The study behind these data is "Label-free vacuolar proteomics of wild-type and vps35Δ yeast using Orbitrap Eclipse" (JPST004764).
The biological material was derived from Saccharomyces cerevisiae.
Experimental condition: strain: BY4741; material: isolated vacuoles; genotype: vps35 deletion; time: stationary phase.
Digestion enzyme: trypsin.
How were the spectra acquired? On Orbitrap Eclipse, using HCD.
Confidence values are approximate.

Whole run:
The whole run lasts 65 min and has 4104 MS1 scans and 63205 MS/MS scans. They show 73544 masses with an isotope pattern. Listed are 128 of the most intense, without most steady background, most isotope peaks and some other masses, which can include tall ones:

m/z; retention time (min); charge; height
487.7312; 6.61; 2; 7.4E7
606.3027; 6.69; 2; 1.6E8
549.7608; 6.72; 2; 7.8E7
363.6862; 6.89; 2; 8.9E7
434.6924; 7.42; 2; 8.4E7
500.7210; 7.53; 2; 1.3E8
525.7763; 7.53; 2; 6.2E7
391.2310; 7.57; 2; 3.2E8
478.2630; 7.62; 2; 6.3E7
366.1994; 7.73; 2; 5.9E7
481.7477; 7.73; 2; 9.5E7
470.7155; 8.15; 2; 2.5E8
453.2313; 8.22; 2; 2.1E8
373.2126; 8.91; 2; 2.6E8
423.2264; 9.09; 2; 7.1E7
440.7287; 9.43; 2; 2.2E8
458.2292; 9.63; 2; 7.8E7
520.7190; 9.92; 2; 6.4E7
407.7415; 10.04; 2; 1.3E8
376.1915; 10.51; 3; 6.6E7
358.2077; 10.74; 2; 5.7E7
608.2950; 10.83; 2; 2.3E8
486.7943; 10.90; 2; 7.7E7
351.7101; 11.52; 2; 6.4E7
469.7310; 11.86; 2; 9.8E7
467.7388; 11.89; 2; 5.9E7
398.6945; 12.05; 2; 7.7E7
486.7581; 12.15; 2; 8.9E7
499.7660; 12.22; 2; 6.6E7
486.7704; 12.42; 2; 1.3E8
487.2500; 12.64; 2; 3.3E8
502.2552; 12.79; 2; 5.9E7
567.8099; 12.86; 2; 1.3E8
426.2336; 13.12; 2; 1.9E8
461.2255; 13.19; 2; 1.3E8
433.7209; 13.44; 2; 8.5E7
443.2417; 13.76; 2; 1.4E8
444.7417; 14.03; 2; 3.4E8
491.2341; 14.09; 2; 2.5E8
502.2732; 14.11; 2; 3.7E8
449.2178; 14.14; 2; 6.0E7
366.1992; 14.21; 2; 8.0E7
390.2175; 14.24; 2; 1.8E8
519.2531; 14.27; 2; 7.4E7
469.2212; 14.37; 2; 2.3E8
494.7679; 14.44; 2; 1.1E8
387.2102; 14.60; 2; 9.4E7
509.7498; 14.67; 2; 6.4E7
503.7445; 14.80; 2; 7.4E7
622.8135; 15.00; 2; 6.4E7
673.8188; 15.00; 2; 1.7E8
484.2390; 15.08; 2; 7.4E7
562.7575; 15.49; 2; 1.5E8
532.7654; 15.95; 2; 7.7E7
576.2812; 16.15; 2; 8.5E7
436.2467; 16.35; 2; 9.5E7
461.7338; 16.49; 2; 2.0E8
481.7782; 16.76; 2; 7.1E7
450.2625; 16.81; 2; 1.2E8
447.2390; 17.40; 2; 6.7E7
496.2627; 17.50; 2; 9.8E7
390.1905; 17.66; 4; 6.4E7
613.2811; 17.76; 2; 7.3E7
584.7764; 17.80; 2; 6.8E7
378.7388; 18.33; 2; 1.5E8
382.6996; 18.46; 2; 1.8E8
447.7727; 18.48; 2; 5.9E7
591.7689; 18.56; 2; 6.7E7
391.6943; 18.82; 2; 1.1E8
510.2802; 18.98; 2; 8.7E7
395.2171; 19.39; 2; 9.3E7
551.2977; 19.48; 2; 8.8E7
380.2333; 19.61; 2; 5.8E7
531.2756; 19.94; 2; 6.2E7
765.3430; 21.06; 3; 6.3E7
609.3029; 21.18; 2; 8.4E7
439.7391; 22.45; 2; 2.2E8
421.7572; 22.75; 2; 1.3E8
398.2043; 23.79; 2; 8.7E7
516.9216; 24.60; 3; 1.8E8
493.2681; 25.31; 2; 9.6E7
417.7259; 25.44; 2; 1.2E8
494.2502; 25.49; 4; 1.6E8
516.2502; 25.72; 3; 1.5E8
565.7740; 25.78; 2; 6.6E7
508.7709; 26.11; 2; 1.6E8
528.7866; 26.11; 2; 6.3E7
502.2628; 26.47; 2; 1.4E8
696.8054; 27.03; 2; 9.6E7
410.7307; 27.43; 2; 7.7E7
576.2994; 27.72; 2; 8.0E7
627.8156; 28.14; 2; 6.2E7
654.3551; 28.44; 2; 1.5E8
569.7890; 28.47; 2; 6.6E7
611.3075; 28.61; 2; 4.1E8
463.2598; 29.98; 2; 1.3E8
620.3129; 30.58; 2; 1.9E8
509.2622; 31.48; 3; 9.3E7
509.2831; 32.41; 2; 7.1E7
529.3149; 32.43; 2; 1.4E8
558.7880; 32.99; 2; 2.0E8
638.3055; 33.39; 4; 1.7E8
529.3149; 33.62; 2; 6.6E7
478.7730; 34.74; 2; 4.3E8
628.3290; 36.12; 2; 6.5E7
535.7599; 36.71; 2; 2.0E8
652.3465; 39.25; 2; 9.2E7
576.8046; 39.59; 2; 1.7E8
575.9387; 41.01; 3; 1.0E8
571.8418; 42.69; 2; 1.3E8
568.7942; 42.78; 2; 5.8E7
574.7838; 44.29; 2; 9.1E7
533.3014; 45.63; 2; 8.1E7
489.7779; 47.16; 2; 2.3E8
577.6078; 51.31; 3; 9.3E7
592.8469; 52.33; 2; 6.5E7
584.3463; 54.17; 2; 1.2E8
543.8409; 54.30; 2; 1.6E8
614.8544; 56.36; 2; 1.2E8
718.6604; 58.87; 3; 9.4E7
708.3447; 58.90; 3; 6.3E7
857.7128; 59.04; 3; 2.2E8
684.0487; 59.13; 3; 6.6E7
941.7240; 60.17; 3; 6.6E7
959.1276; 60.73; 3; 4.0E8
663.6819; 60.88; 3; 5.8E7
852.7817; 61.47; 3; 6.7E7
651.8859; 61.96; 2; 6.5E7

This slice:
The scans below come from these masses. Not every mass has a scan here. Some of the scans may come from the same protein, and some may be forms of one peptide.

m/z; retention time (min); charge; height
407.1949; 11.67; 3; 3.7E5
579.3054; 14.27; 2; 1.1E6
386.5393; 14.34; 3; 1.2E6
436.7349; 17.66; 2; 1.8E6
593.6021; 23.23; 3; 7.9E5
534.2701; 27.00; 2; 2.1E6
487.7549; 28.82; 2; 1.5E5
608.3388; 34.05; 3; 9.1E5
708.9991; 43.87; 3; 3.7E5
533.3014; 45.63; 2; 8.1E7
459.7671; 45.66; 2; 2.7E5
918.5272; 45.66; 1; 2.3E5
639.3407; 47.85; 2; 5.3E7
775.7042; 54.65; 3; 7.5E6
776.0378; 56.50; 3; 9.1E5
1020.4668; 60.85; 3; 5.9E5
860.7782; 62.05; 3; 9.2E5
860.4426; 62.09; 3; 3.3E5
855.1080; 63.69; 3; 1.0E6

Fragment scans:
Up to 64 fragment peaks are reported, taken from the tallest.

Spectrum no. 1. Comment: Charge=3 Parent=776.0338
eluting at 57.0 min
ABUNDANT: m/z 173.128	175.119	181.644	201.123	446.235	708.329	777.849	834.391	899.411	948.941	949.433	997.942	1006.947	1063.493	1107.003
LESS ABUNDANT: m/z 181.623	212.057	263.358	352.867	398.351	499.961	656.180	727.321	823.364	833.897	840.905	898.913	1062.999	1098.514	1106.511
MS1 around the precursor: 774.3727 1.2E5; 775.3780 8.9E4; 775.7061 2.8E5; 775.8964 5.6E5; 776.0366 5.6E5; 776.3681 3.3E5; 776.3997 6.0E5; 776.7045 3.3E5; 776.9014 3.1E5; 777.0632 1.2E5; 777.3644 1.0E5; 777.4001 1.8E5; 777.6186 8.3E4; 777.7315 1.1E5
What each peak is: y1+ +R 175.119; y4+ +GVD 446.235; y6+ +FD 708.329; y7+ +N(+0.98) 823.364; y12++ 727.321; y13++ +T 777.849; y14++ +L 834.391; y15++ +E 898.913; y16++ +T 949.433; y17++ +D 1006.947; y18++ +L 1063.493; y19++ +S 1107.003; b2+ +IS 201.123; y17-H2O++ 997.942; a2+ 173.128; y15++ iso1 899.411
Call: ISLDTELTMVREDN(+0.98)FDGVDR, 0.99

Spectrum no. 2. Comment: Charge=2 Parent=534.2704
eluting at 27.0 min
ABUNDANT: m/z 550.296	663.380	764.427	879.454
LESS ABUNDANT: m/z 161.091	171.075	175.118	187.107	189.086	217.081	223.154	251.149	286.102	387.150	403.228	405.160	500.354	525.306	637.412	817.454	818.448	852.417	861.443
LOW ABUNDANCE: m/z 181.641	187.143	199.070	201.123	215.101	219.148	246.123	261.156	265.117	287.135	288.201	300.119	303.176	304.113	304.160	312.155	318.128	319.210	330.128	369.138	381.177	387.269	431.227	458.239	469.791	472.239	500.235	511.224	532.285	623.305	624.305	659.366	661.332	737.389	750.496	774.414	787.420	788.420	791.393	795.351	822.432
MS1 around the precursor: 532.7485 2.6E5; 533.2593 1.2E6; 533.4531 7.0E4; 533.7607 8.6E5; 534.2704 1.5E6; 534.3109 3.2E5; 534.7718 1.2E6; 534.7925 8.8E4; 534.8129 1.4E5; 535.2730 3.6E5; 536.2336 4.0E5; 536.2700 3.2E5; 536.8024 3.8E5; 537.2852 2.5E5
What each peak is: y1+ +R 175.118; y2+ +E 304.160; y3+ +V 403.228; y4+ +F 550.296; y5+ +I 663.380; y6+ +T 764.427; y7+ +D 879.454; b2+ +ST 189.086; b3+ +D 304.113; b4+ +T 405.160; y2-NH3+ 287.135; y4-H2O+ 532.285; y7-H2O+ 861.443; y7-H2O++ 431.227; b2-H2O+ 171.075; b3-H2O+ 286.102; b4-H2O+ 387.150; b5-H2O+ 500.235; a2+ 161.091; internal TD-H2O 199.070; internal TD 217.081; internal TDT-H2O 300.119; internal TDT 318.128
Call: STDTIFVER, 0.99

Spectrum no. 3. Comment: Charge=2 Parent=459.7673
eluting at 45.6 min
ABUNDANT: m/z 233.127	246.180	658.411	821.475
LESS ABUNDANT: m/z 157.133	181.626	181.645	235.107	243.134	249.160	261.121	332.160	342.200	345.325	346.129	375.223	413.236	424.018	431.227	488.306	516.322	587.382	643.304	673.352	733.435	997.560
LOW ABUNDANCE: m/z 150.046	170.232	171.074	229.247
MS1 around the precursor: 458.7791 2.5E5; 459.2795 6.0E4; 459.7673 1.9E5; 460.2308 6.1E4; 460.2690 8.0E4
What each peak is: y2+ +VK 246.180; y3+ +E 375.223; y4+ +L 488.306; y6+ +AV 658.411; y7+ +Y 821.475; b2+ +PY 261.121; b3+ +A 332.160; b4+ +V 431.227; b6+ +LE 673.352; a2+ 233.127; internal YA 235.107; internal LE 243.134; internal VLE 342.200; internal AVLE 413.236
Call: PYAVLEVK, 0.99

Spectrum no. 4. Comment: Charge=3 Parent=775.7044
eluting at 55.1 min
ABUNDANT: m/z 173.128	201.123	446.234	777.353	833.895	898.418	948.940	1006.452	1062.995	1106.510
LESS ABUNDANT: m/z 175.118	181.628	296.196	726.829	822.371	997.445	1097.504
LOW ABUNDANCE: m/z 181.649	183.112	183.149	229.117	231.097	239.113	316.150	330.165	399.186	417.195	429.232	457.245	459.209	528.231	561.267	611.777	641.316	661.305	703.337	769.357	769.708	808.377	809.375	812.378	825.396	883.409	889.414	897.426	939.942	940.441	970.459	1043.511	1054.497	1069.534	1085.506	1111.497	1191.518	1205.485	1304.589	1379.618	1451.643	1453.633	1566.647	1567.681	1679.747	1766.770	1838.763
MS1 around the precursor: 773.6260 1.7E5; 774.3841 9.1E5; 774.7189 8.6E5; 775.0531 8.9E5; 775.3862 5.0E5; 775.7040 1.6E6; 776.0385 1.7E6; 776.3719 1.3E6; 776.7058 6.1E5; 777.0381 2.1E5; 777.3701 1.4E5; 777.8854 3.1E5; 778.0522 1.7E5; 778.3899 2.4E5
Relative to scan 1, this peptide measures about 0.99 Da lighter. Shared peaks include that scan's b2+, y1+ and y4+. Shifted by that mass, divided by the ion's charge: scan 1's y7+ to 822.371, y12++ to 726.829, y13++ to 777.353, y14++ to 833.895, y15++ to 898.418.
What each peak is: y1+ +R 175.118; y4+ +GVD 446.234; y5+ +D 561.267; y7+ +NF 822.371; y10++ +RED 611.777; y11++ +V 661.305; y12++ +M 726.829; y13++ +T 777.353; y14++ +L 833.895; y15++ +E 898.418; y16++ +T 948.940; y17++ +D 1006.452; y18++ +L 1062.995; y19++ +S 1106.510; b2+ +IS 201.123; b4+ +LD 429.232; b16++ 940.441; y11-NH3+ 1304.589; y15-H2O++ 889.414; y16-H2O++ 939.942; y17-H2O++ 997.445; y19-H2O++ 1097.504; b2-H2O+ 183.112; b3-H2O+ 296.196; b6-H2O+ 641.316; a2+ 173.128; precursor-H2O+++ 769.708; internal LD 229.117; internal TE 231.097; internal SLD 316.150; internal LDT 330.165; internal SLDT 417.195; internal LDTE 459.209
Call: ISLDTELTMVREDNFDGVDR, 0.99

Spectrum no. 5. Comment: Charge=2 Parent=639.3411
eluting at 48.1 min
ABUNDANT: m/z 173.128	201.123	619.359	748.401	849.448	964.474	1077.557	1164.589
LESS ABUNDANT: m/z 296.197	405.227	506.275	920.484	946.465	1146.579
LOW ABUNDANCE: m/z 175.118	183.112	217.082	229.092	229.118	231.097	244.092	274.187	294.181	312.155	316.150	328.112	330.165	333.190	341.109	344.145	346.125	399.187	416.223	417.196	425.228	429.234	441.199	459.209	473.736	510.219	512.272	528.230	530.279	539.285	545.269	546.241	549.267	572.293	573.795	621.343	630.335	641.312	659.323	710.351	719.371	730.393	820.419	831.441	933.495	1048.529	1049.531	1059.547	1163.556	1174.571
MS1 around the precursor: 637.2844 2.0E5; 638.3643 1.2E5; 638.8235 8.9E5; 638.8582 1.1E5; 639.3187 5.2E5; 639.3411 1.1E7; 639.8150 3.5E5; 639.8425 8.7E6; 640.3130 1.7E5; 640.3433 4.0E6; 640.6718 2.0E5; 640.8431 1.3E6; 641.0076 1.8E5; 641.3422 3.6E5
Against scan 4, the neutral mass is about 1047.42 Da lighter. The peaks in common include scan 4's b2+, b4+ and y1+. Shifted by that mass, divided by the ion's charge: that scan's y16++ to 425.228 (y7++ here), y18++ to 539.285 (y9++ here).
What each peak is: y1+ +R 175.118; y2+ +V 274.187; y3+ +M 405.227; y4+ +T 506.275; y5+ +L 619.359; y6+ +E 748.401; y7+ +T 849.448; y7++ 425.228; y8+ +D 964.474; y9+ +L 1077.557; y9++ 539.285; y10+ +S 1164.589; b2+ +IS 201.123; b4+ +LD 429.234; b5+ +T 530.279; b6+ +E 659.323; y6-H2O+ 730.393; y7-H2O+ 831.441; y7-H2O++ 416.223; y8-H2O+ 946.465; y8-H2O++ 473.736; y9-H2O+ 1059.547; y10-H2O+ 1146.579; y10-H2O++ 573.795; b2-H2O+ 183.112; b3-H2O+ 296.197; b5-H2O+ 512.272; b6-H2O+ 641.312; a2+ 173.128; precursor-H2O++ 630.335; internal DT 217.082; internal TE 231.097; internal LDT-H2O 312.155; internal SLD 316.150; internal DTE-H2O 328.112; internal LDT 330.165; internal DTE 346.125; internal SLDT 417.196; internal LDTE 459.209
Call: ISLDTELTMVR, 0.99
Probable co-eluting peptide: LDDLTGLSEWK, charge 2, m/z 638.82; its peaks: b2+ 229.118; y2+ 333.190; b3+ 344.145; y4+ 549.267; y6+ 719.371; y7+ 820.419; y9+ 1048.529; y10+ 1163.556

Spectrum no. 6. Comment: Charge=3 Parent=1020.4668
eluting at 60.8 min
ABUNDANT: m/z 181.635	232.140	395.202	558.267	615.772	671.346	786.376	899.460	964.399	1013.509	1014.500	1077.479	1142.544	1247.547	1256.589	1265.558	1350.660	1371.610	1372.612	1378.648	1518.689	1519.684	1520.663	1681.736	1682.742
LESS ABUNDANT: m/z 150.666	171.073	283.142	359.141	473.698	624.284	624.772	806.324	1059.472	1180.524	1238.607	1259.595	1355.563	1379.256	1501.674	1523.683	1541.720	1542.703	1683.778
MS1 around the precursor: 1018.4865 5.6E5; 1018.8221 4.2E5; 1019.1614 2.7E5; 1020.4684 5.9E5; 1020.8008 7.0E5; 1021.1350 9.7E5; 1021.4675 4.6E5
What each peak is: y2+ +GR 232.140; y3+ +Y 395.202; y4+ +Y 558.267; y5+ +L 671.346; y6+ +D 786.376; y7+ +L 899.460; y8+ +N 1013.509; y9+ +E 1142.544; y10+ +N 1256.589; y11+ +D 1371.610; y12+ +F 1518.689; y13+ +Y 1681.736; b6+ 806.324; b8+ +SA 964.399; b9+ +I 1077.479; b11+ +TS 1265.558; b12+ +I 1378.648; b13+ +Y 1541.720; y12-NH3+ 1501.674; b8-H2O++ 473.698; b9-H2O+ 1059.472; b11-H2O+ 1247.547; b11-H2O++ 624.284; b11-NH3++ 624.772; b13-H2O+ 1523.683; y11+ iso1 1372.612; y12+ iso1 1519.684; y13+ iso1 1682.742
Call: EFEREDSAITSIYFDNENLDLYYGR, 0.99

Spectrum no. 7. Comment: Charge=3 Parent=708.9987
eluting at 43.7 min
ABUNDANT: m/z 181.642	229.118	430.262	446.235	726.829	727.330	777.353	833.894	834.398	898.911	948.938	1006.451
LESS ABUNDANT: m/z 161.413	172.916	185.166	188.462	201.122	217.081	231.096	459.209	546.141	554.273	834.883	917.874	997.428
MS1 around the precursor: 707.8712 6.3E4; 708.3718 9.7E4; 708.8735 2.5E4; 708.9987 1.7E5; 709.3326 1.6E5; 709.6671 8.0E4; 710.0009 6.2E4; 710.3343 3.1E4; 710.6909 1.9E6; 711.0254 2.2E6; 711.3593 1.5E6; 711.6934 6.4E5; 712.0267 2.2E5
Compared with scan 4, this peptide measures about 200.12 Da lighter. Recurring here: that scan's y4+, y12++, y13++, y14++, y16++ and y17++. Moved by the same mass: scan 4's b4+ to 229.118 (b2+ here).
What each peak is: y4+ 446.235; y12++ 726.829; y13++ +T 777.353; y14++ +L 833.894; y16++ +TE 948.938; y17++ +D 1006.451; b2+ +LD 229.118; b4+ +TE 459.209; a2+ 201.122; internal DT 217.081; internal TE 231.096; y12++ iso1 727.330; y14++ iso1 834.398
Call: LDTELTMVREDNFDGVDR, 0.90

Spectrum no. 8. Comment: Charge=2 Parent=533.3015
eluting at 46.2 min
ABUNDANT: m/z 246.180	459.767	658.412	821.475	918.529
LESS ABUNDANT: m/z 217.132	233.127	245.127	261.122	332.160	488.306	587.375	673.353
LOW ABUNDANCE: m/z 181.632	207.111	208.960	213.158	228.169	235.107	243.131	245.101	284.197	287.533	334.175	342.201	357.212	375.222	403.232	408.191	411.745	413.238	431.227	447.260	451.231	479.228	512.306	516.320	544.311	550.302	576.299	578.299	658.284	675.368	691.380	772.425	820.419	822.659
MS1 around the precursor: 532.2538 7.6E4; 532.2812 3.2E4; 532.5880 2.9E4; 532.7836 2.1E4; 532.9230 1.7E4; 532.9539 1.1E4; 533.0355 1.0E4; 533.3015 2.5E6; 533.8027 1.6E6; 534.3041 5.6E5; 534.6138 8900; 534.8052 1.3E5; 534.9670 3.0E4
Relative to scan 3, this peptide measures about 147.07 Da heavier. The two peak together, so the shorter may have broken off the longer in the ion source. Recurring here: scan 3's y2+, y3+, y4+, y6+ and y7+. Shifted by that mass: scan 3's b2+ to 408.191 (b3+ here), b3+ to 479.228 (b4+ here), b4+ to 578.299 (b5+ here), b6+ to 820.419 (b7+ here).
What each peak is: y2+ +VK 246.180; y3+ +E 375.222; y4+ +L 488.306; y5+ +V 587.375; y6+ +A 658.412; y7+ +Y 821.475; y8+ +P 918.529; y8++ 459.767; b2+ +FP 245.127; b3+ +Y 408.191; b4+ +A 479.228; b5+ +V 578.299; b6+ +L 691.380; b7+ +E 820.419; y2-H2O+ 228.169; y3-H2O+ 357.212; a2+ 217.132; a4+ 451.231; a5+ 550.302; internal YA-CO 207.111; internal VL 213.158; internal PY-CO 233.127; internal YA 235.107; internal LE 243.131; internal PY 261.122; internal AVL 284.197; internal PYA 332.160; internal YAV 334.175; internal VLE 342.201; internal AVLE 413.238; internal PYAV 431.227; internal YAVL 447.260; internal PYAVL 544.311; internal PYAVLE 673.353
Call: FPYAVLEVK, 0.99

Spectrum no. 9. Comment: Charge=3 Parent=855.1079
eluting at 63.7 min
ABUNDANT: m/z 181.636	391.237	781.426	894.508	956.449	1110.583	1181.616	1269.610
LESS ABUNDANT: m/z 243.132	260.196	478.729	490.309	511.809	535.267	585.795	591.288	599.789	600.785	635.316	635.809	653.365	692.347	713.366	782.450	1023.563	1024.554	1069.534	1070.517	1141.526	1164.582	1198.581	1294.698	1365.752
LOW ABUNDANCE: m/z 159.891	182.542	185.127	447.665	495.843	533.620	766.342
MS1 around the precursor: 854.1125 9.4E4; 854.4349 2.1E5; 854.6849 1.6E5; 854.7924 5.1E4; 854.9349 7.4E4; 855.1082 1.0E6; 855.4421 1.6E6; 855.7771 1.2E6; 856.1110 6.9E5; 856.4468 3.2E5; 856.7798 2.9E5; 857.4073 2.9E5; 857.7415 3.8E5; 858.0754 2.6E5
What each peak is: y2+ +LK 260.196; y3+ +M 391.237; y4+ +V 490.309; y5+ +Y 653.365; y6+ +Q 781.426; y7+ +I 894.508; y8+ +E 1023.563; y9+ +S 1110.583; y10+ +A 1181.616; y11+ +L 1294.698; y12+ +A 1365.752; b6+ 713.366; b8+ +EN 956.449; b8++ 478.729; b9+ +L 1069.534; b9++ 535.267; b10+ +E 1198.581; b10++ 599.789; b11+ +A 1269.610; b11++ 635.316; y10-NH3+ 1164.582; b10-NH3++ 591.288; internal AL 185.127; internal EI 243.132
Call: KPMNEIENLEALASEIQYVMLK, 0.99

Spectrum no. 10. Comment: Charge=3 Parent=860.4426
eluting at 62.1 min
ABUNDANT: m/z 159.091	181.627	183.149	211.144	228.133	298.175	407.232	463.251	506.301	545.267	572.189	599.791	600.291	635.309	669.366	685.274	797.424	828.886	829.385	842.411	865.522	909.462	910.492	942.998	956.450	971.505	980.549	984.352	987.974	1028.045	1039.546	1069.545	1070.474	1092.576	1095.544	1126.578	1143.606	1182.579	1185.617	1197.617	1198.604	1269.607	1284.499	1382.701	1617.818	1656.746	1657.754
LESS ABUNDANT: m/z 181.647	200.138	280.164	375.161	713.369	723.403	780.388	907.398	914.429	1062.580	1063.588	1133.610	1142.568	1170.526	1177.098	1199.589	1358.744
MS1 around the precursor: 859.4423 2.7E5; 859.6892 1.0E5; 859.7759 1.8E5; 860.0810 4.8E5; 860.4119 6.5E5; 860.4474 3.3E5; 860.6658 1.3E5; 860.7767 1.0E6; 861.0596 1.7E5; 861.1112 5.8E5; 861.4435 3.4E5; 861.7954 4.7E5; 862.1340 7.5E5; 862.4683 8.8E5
Compared with scan 9, the neutral mass is about 16.00 Da heavier. The peaks in common include that scan's b6+, b8+, b9+, b10++, b11+ and b11++. Moved by the same mass: that scan's y3+ to 407.232, y4+ to 506.301, y5+ to 669.366, y6+ to 797.424, y7+ to 910.492.
What each peak is: y3+ +M(+15.99)LK 407.232; y4+ +V 506.301; y5+ +Y 669.366; y6+ +Q 797.424; y7+ +I 910.492; y8+ +E 1039.546; y9+ +S 1126.578; y10+ +A 1197.617; b5+ 600.291; b6+ +I 713.369; b7+ +E 842.411; b8+ +N 956.450; b9+ +L 1069.545; b10++ +E 599.791; b11+ +A 1269.607; b11++ 635.309; b12+ +L 1382.701; y6-NH3+ 780.388; y9-CH4SO+ 1062.580; y9-CH4SO+ iso1 1063.588
Call: KPMNEIENLEALASEIQYVM(+15.99)LK, 0.99

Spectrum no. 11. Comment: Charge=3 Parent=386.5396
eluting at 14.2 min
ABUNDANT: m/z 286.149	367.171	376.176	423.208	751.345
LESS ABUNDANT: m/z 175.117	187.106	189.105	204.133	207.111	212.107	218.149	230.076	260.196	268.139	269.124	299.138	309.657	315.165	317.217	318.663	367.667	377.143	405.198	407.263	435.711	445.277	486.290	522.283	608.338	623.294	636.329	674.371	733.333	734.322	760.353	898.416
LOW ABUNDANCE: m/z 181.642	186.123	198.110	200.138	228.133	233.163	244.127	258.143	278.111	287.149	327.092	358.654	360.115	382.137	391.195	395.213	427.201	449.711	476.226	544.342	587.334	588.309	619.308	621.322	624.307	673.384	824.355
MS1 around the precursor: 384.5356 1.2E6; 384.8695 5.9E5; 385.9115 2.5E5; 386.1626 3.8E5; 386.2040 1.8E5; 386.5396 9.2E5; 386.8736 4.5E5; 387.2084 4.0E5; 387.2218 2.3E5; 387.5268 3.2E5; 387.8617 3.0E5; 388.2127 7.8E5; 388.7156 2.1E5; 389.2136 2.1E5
What each peak is: y2+ +LK 260.196; y3+ +F 407.263; y3++ 204.133; b2+ +ER 286.149; b3+ +H 423.208; b3++ 212.107; b5++ +VN 318.663; b6+ +D 751.345; b6++ 376.176; b7+ +F 898.416; b7++ 449.711; y5-NH3+ 619.308; b2-H2O+ 268.139; b2-NH3+ 269.124; b3-H2O+ 405.198; b5-H2O++ 309.657; b6-H2O+ 733.333; b6-NH3+ 734.322; b6-H2O++ 367.171; a3+ 395.213; internal ND 230.076; internal NDF 377.143
Call: ERHVNDFLK, 0.99

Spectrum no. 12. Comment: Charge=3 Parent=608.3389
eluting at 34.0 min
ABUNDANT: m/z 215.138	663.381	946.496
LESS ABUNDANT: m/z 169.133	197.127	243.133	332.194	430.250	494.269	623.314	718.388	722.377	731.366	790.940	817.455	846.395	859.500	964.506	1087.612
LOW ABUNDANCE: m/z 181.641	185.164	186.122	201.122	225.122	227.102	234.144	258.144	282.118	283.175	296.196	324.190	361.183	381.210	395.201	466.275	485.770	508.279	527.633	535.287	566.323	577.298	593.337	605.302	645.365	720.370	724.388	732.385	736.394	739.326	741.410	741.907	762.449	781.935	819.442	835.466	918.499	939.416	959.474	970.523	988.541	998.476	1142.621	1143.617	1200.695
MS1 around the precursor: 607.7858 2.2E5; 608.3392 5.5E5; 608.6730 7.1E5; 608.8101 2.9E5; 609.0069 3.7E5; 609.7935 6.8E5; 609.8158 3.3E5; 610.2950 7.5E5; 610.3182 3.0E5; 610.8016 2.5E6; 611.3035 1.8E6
What each peak is: y2+ +SK 234.144; y3+ +F 381.210; y4+ +K(+57.02) 566.323; y5+ +P 663.381; y5++ 332.194; y6+ +V 762.449; y7+ +P 859.500; y7++ 430.250; y8+ +E 988.541; y9+ +V 1087.612; y10+ +L 1200.695; y13++ +GSH 741.410; y14++ +V 790.940; y14+++ 527.633; b2+ +EL 243.133; b6+ 623.314; b7+ +L 736.394; b8+ +V 835.466; b9+ +E 964.506; y5-H2O+ 645.365; y8-H2O+ 970.523; y8-H2O++ 485.770; y14-H2O++ 781.935; b2-H2O+ 225.122; b3-H2O+ 324.190; b6-H2O+ 605.302; b7-H2O+ 718.388; b8-H2O+ 817.455; b9-H2O+ 946.496; b11-H2O+ 1142.621; a2+ 215.138; internal PV-CO 169.133; internal PV 197.127; internal EP 227.102; internal GSH 282.118; internal PK(+57.02) 283.175; internal GSHL 395.201; y13++ iso1 741.907; b11-H2O+ iso1 1143.617
Call: ELVGSHLVEPVPK(+57.02)FSK, 0.75

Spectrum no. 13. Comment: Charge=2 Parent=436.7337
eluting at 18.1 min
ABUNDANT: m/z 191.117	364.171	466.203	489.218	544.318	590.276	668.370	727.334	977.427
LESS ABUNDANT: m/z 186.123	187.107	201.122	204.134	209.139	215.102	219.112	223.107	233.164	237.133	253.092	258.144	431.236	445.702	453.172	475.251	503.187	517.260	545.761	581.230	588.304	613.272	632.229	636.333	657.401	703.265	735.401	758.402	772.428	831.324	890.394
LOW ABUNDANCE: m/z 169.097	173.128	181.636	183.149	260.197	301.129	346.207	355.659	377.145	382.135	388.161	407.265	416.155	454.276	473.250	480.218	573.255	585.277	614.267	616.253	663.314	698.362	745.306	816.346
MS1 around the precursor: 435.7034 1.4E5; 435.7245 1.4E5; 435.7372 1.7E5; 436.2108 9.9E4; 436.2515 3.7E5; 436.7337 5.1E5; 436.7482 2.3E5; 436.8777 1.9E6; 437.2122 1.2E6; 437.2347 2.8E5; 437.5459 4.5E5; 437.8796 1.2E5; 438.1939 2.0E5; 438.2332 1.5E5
Relative to scan 11, this peptide measures about 285.14 Da lighter. Recurring here: scan 11's y2+ and y3+. Shifted by that mass: scan 11's b6+ to 466.203 (b4+ here), b7+ to 613.272 (b5+ here).
What each peak is: y2+ +LK 260.197; y3+ +F 407.265; y5+ +ND 636.333; y6+ +V 735.401; b2+ +HV 237.133; b4+ +ND 466.203; b5+ +F 613.272; a2+ 209.139; a5+ 585.277
Call: HVNDFLK, 0.90

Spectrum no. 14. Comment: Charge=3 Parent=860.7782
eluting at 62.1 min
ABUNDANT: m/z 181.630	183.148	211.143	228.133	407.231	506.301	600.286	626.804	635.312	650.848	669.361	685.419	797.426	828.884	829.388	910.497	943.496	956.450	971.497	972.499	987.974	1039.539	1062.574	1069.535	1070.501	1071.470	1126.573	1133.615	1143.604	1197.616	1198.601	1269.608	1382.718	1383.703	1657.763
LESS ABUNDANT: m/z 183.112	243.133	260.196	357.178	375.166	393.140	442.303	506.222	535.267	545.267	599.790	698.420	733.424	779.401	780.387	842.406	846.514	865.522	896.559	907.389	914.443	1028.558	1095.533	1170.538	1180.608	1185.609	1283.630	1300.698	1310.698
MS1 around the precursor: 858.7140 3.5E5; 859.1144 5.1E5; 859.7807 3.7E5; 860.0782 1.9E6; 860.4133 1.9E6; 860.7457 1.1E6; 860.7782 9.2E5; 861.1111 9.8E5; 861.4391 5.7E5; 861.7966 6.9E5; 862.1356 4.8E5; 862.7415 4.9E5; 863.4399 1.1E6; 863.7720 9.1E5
What each peak is: y2+ +LK 260.196; y3+ +M(+15.99) 407.231; y4+ +V 506.301; y5+ +Y 669.361; y6+ +Q 797.426; y7+ +I 910.497; y8+ +E 1039.539; y9+ +S 1126.573; y10+ +A 1197.616; y11+ +L 1310.698; b5+ 600.286; b7+ +IE 842.406; b8+ +N 956.450; b9+ +L 1069.535; b9++ 535.267; b10++ +E 599.790; b11+ +A 1269.608; b11++ 635.312; b12+ +L 1382.718; y4-CH4SO+ 442.303; y6-CH4SO+ 733.424; y6-NH3+ 780.387; y9-CH4SO+ 1062.574; y10-CH4SO+ 1133.615; y10-NH3+ 1180.608; b11-NH3++ 626.804; internal NL 228.133; internal EI 243.133; internal NEI 357.178
Call: KPMNEIENLEALASEIQYVM(+15.99)LK at M+1, 0.90

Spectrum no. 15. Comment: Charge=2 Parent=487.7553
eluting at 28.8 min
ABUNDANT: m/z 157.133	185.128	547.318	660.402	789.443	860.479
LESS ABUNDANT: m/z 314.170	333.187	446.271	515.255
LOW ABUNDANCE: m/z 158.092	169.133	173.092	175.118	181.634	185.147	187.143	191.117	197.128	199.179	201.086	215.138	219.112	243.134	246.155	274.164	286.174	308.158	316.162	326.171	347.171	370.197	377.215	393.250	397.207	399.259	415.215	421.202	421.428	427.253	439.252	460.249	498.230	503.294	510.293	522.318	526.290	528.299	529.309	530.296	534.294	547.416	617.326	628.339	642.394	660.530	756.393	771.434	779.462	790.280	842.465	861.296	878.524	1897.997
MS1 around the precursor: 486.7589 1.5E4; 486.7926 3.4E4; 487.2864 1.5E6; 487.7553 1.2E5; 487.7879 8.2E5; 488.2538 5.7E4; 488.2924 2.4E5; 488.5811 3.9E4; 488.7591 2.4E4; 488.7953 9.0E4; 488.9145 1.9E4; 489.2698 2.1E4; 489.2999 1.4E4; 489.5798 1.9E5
What each peak is: y1+ +R 175.118; y2+ +A 246.155; y5+ +PGD 515.255; y6+ +L 628.339; y7+ +Q 756.393; b2+ +AF 219.112; b3+ +Q 347.171; b4+ +L 460.249; y1-NH3+ 158.092; y5-NH3+ 498.230; a2+ 191.117
Call: AFQLPGDAR, 0.65

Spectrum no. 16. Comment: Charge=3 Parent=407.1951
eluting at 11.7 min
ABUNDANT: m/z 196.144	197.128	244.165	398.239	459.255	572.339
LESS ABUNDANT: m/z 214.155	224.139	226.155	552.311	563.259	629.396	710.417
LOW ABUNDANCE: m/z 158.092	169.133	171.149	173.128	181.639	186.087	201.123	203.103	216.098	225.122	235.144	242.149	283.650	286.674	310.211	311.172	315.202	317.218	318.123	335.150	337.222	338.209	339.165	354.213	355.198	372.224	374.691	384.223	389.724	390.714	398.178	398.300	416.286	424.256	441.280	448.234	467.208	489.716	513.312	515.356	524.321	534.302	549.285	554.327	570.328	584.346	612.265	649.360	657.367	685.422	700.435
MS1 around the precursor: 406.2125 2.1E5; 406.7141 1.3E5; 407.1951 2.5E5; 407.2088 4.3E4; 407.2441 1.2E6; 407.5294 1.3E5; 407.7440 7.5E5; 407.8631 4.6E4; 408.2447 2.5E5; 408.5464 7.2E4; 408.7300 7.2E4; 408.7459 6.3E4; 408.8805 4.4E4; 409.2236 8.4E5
What each peak is: y2+ +C(+57.02)R 335.150; y3+ +I 448.234; y4+ +D 563.259; y5++ +K(+57.02) 374.691; y7++ +DD 489.716; b2+ +QL 242.149; y1-NH3+ 158.092; y2-NH3+ 318.123; b2-H2O+ 224.139; b2-NH3+ 225.122; b3-H2O+ 339.165; a2+ 214.155
Call: QLDDK(+57.02)DIC(+57.02)R, 0.40

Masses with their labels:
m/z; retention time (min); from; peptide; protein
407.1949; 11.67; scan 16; QLDDK(+57.02)DIC(+57.02)R (only a guess); VTC4, if the peptide is right
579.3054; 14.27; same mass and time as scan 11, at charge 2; ERHVNDFLK; VTC4
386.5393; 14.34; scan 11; ERHVNDFLK; VTC4
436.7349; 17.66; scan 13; HVNDFLK; VTC4
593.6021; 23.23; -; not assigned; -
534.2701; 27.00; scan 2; STDTIFVER; VTC4
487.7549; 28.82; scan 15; AFQLPGDAR (uncertain); VTC4, if the peptide is right
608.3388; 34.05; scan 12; ELVGSHLVEPVPK(+57.02)FSK (uncertain); VTC4, if the peptide is right
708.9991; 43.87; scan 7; LDTELTMVREDNFDGVDR; VTC4
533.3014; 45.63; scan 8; FPYAVLEVK; VTC4
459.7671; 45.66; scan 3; PYAVLEVK; VTC4
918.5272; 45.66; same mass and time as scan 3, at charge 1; PYAVLEVK; VTC4
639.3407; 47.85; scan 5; ISLDTELTMVR; VTC4
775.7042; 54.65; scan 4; ISLDTELTMVREDNFDGVDR; VTC4
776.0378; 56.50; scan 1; ISLDTELTMVREDN(+0.98)FDGVDR; VTC4
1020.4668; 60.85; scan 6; EFEREDSAITSIYFDNENLDLYYGR; VTC4
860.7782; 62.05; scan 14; KPMNEIENLEALASEIQYVM(+15.99)LK at M+1; VTC4
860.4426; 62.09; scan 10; KPMNEIENLEALASEIQYVM(+15.99)LK; VTC4
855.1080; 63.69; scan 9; KPMNEIENLEALASEIQYVMLK; VTC4

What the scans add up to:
- Scans 1, 2, 3, 4, 5, 6, 7, 8, 9, 10, 11, 13 and 14: 10 peptides of Vacuolar transporter chaperone complex subunit 4 (VTC4, P47075). These scans cover residues 229-253, 272-280, 301-309, 327-348, 374-393 and 420-428 of its 721 residues. Scans 12, 15 and 16 may belong here too.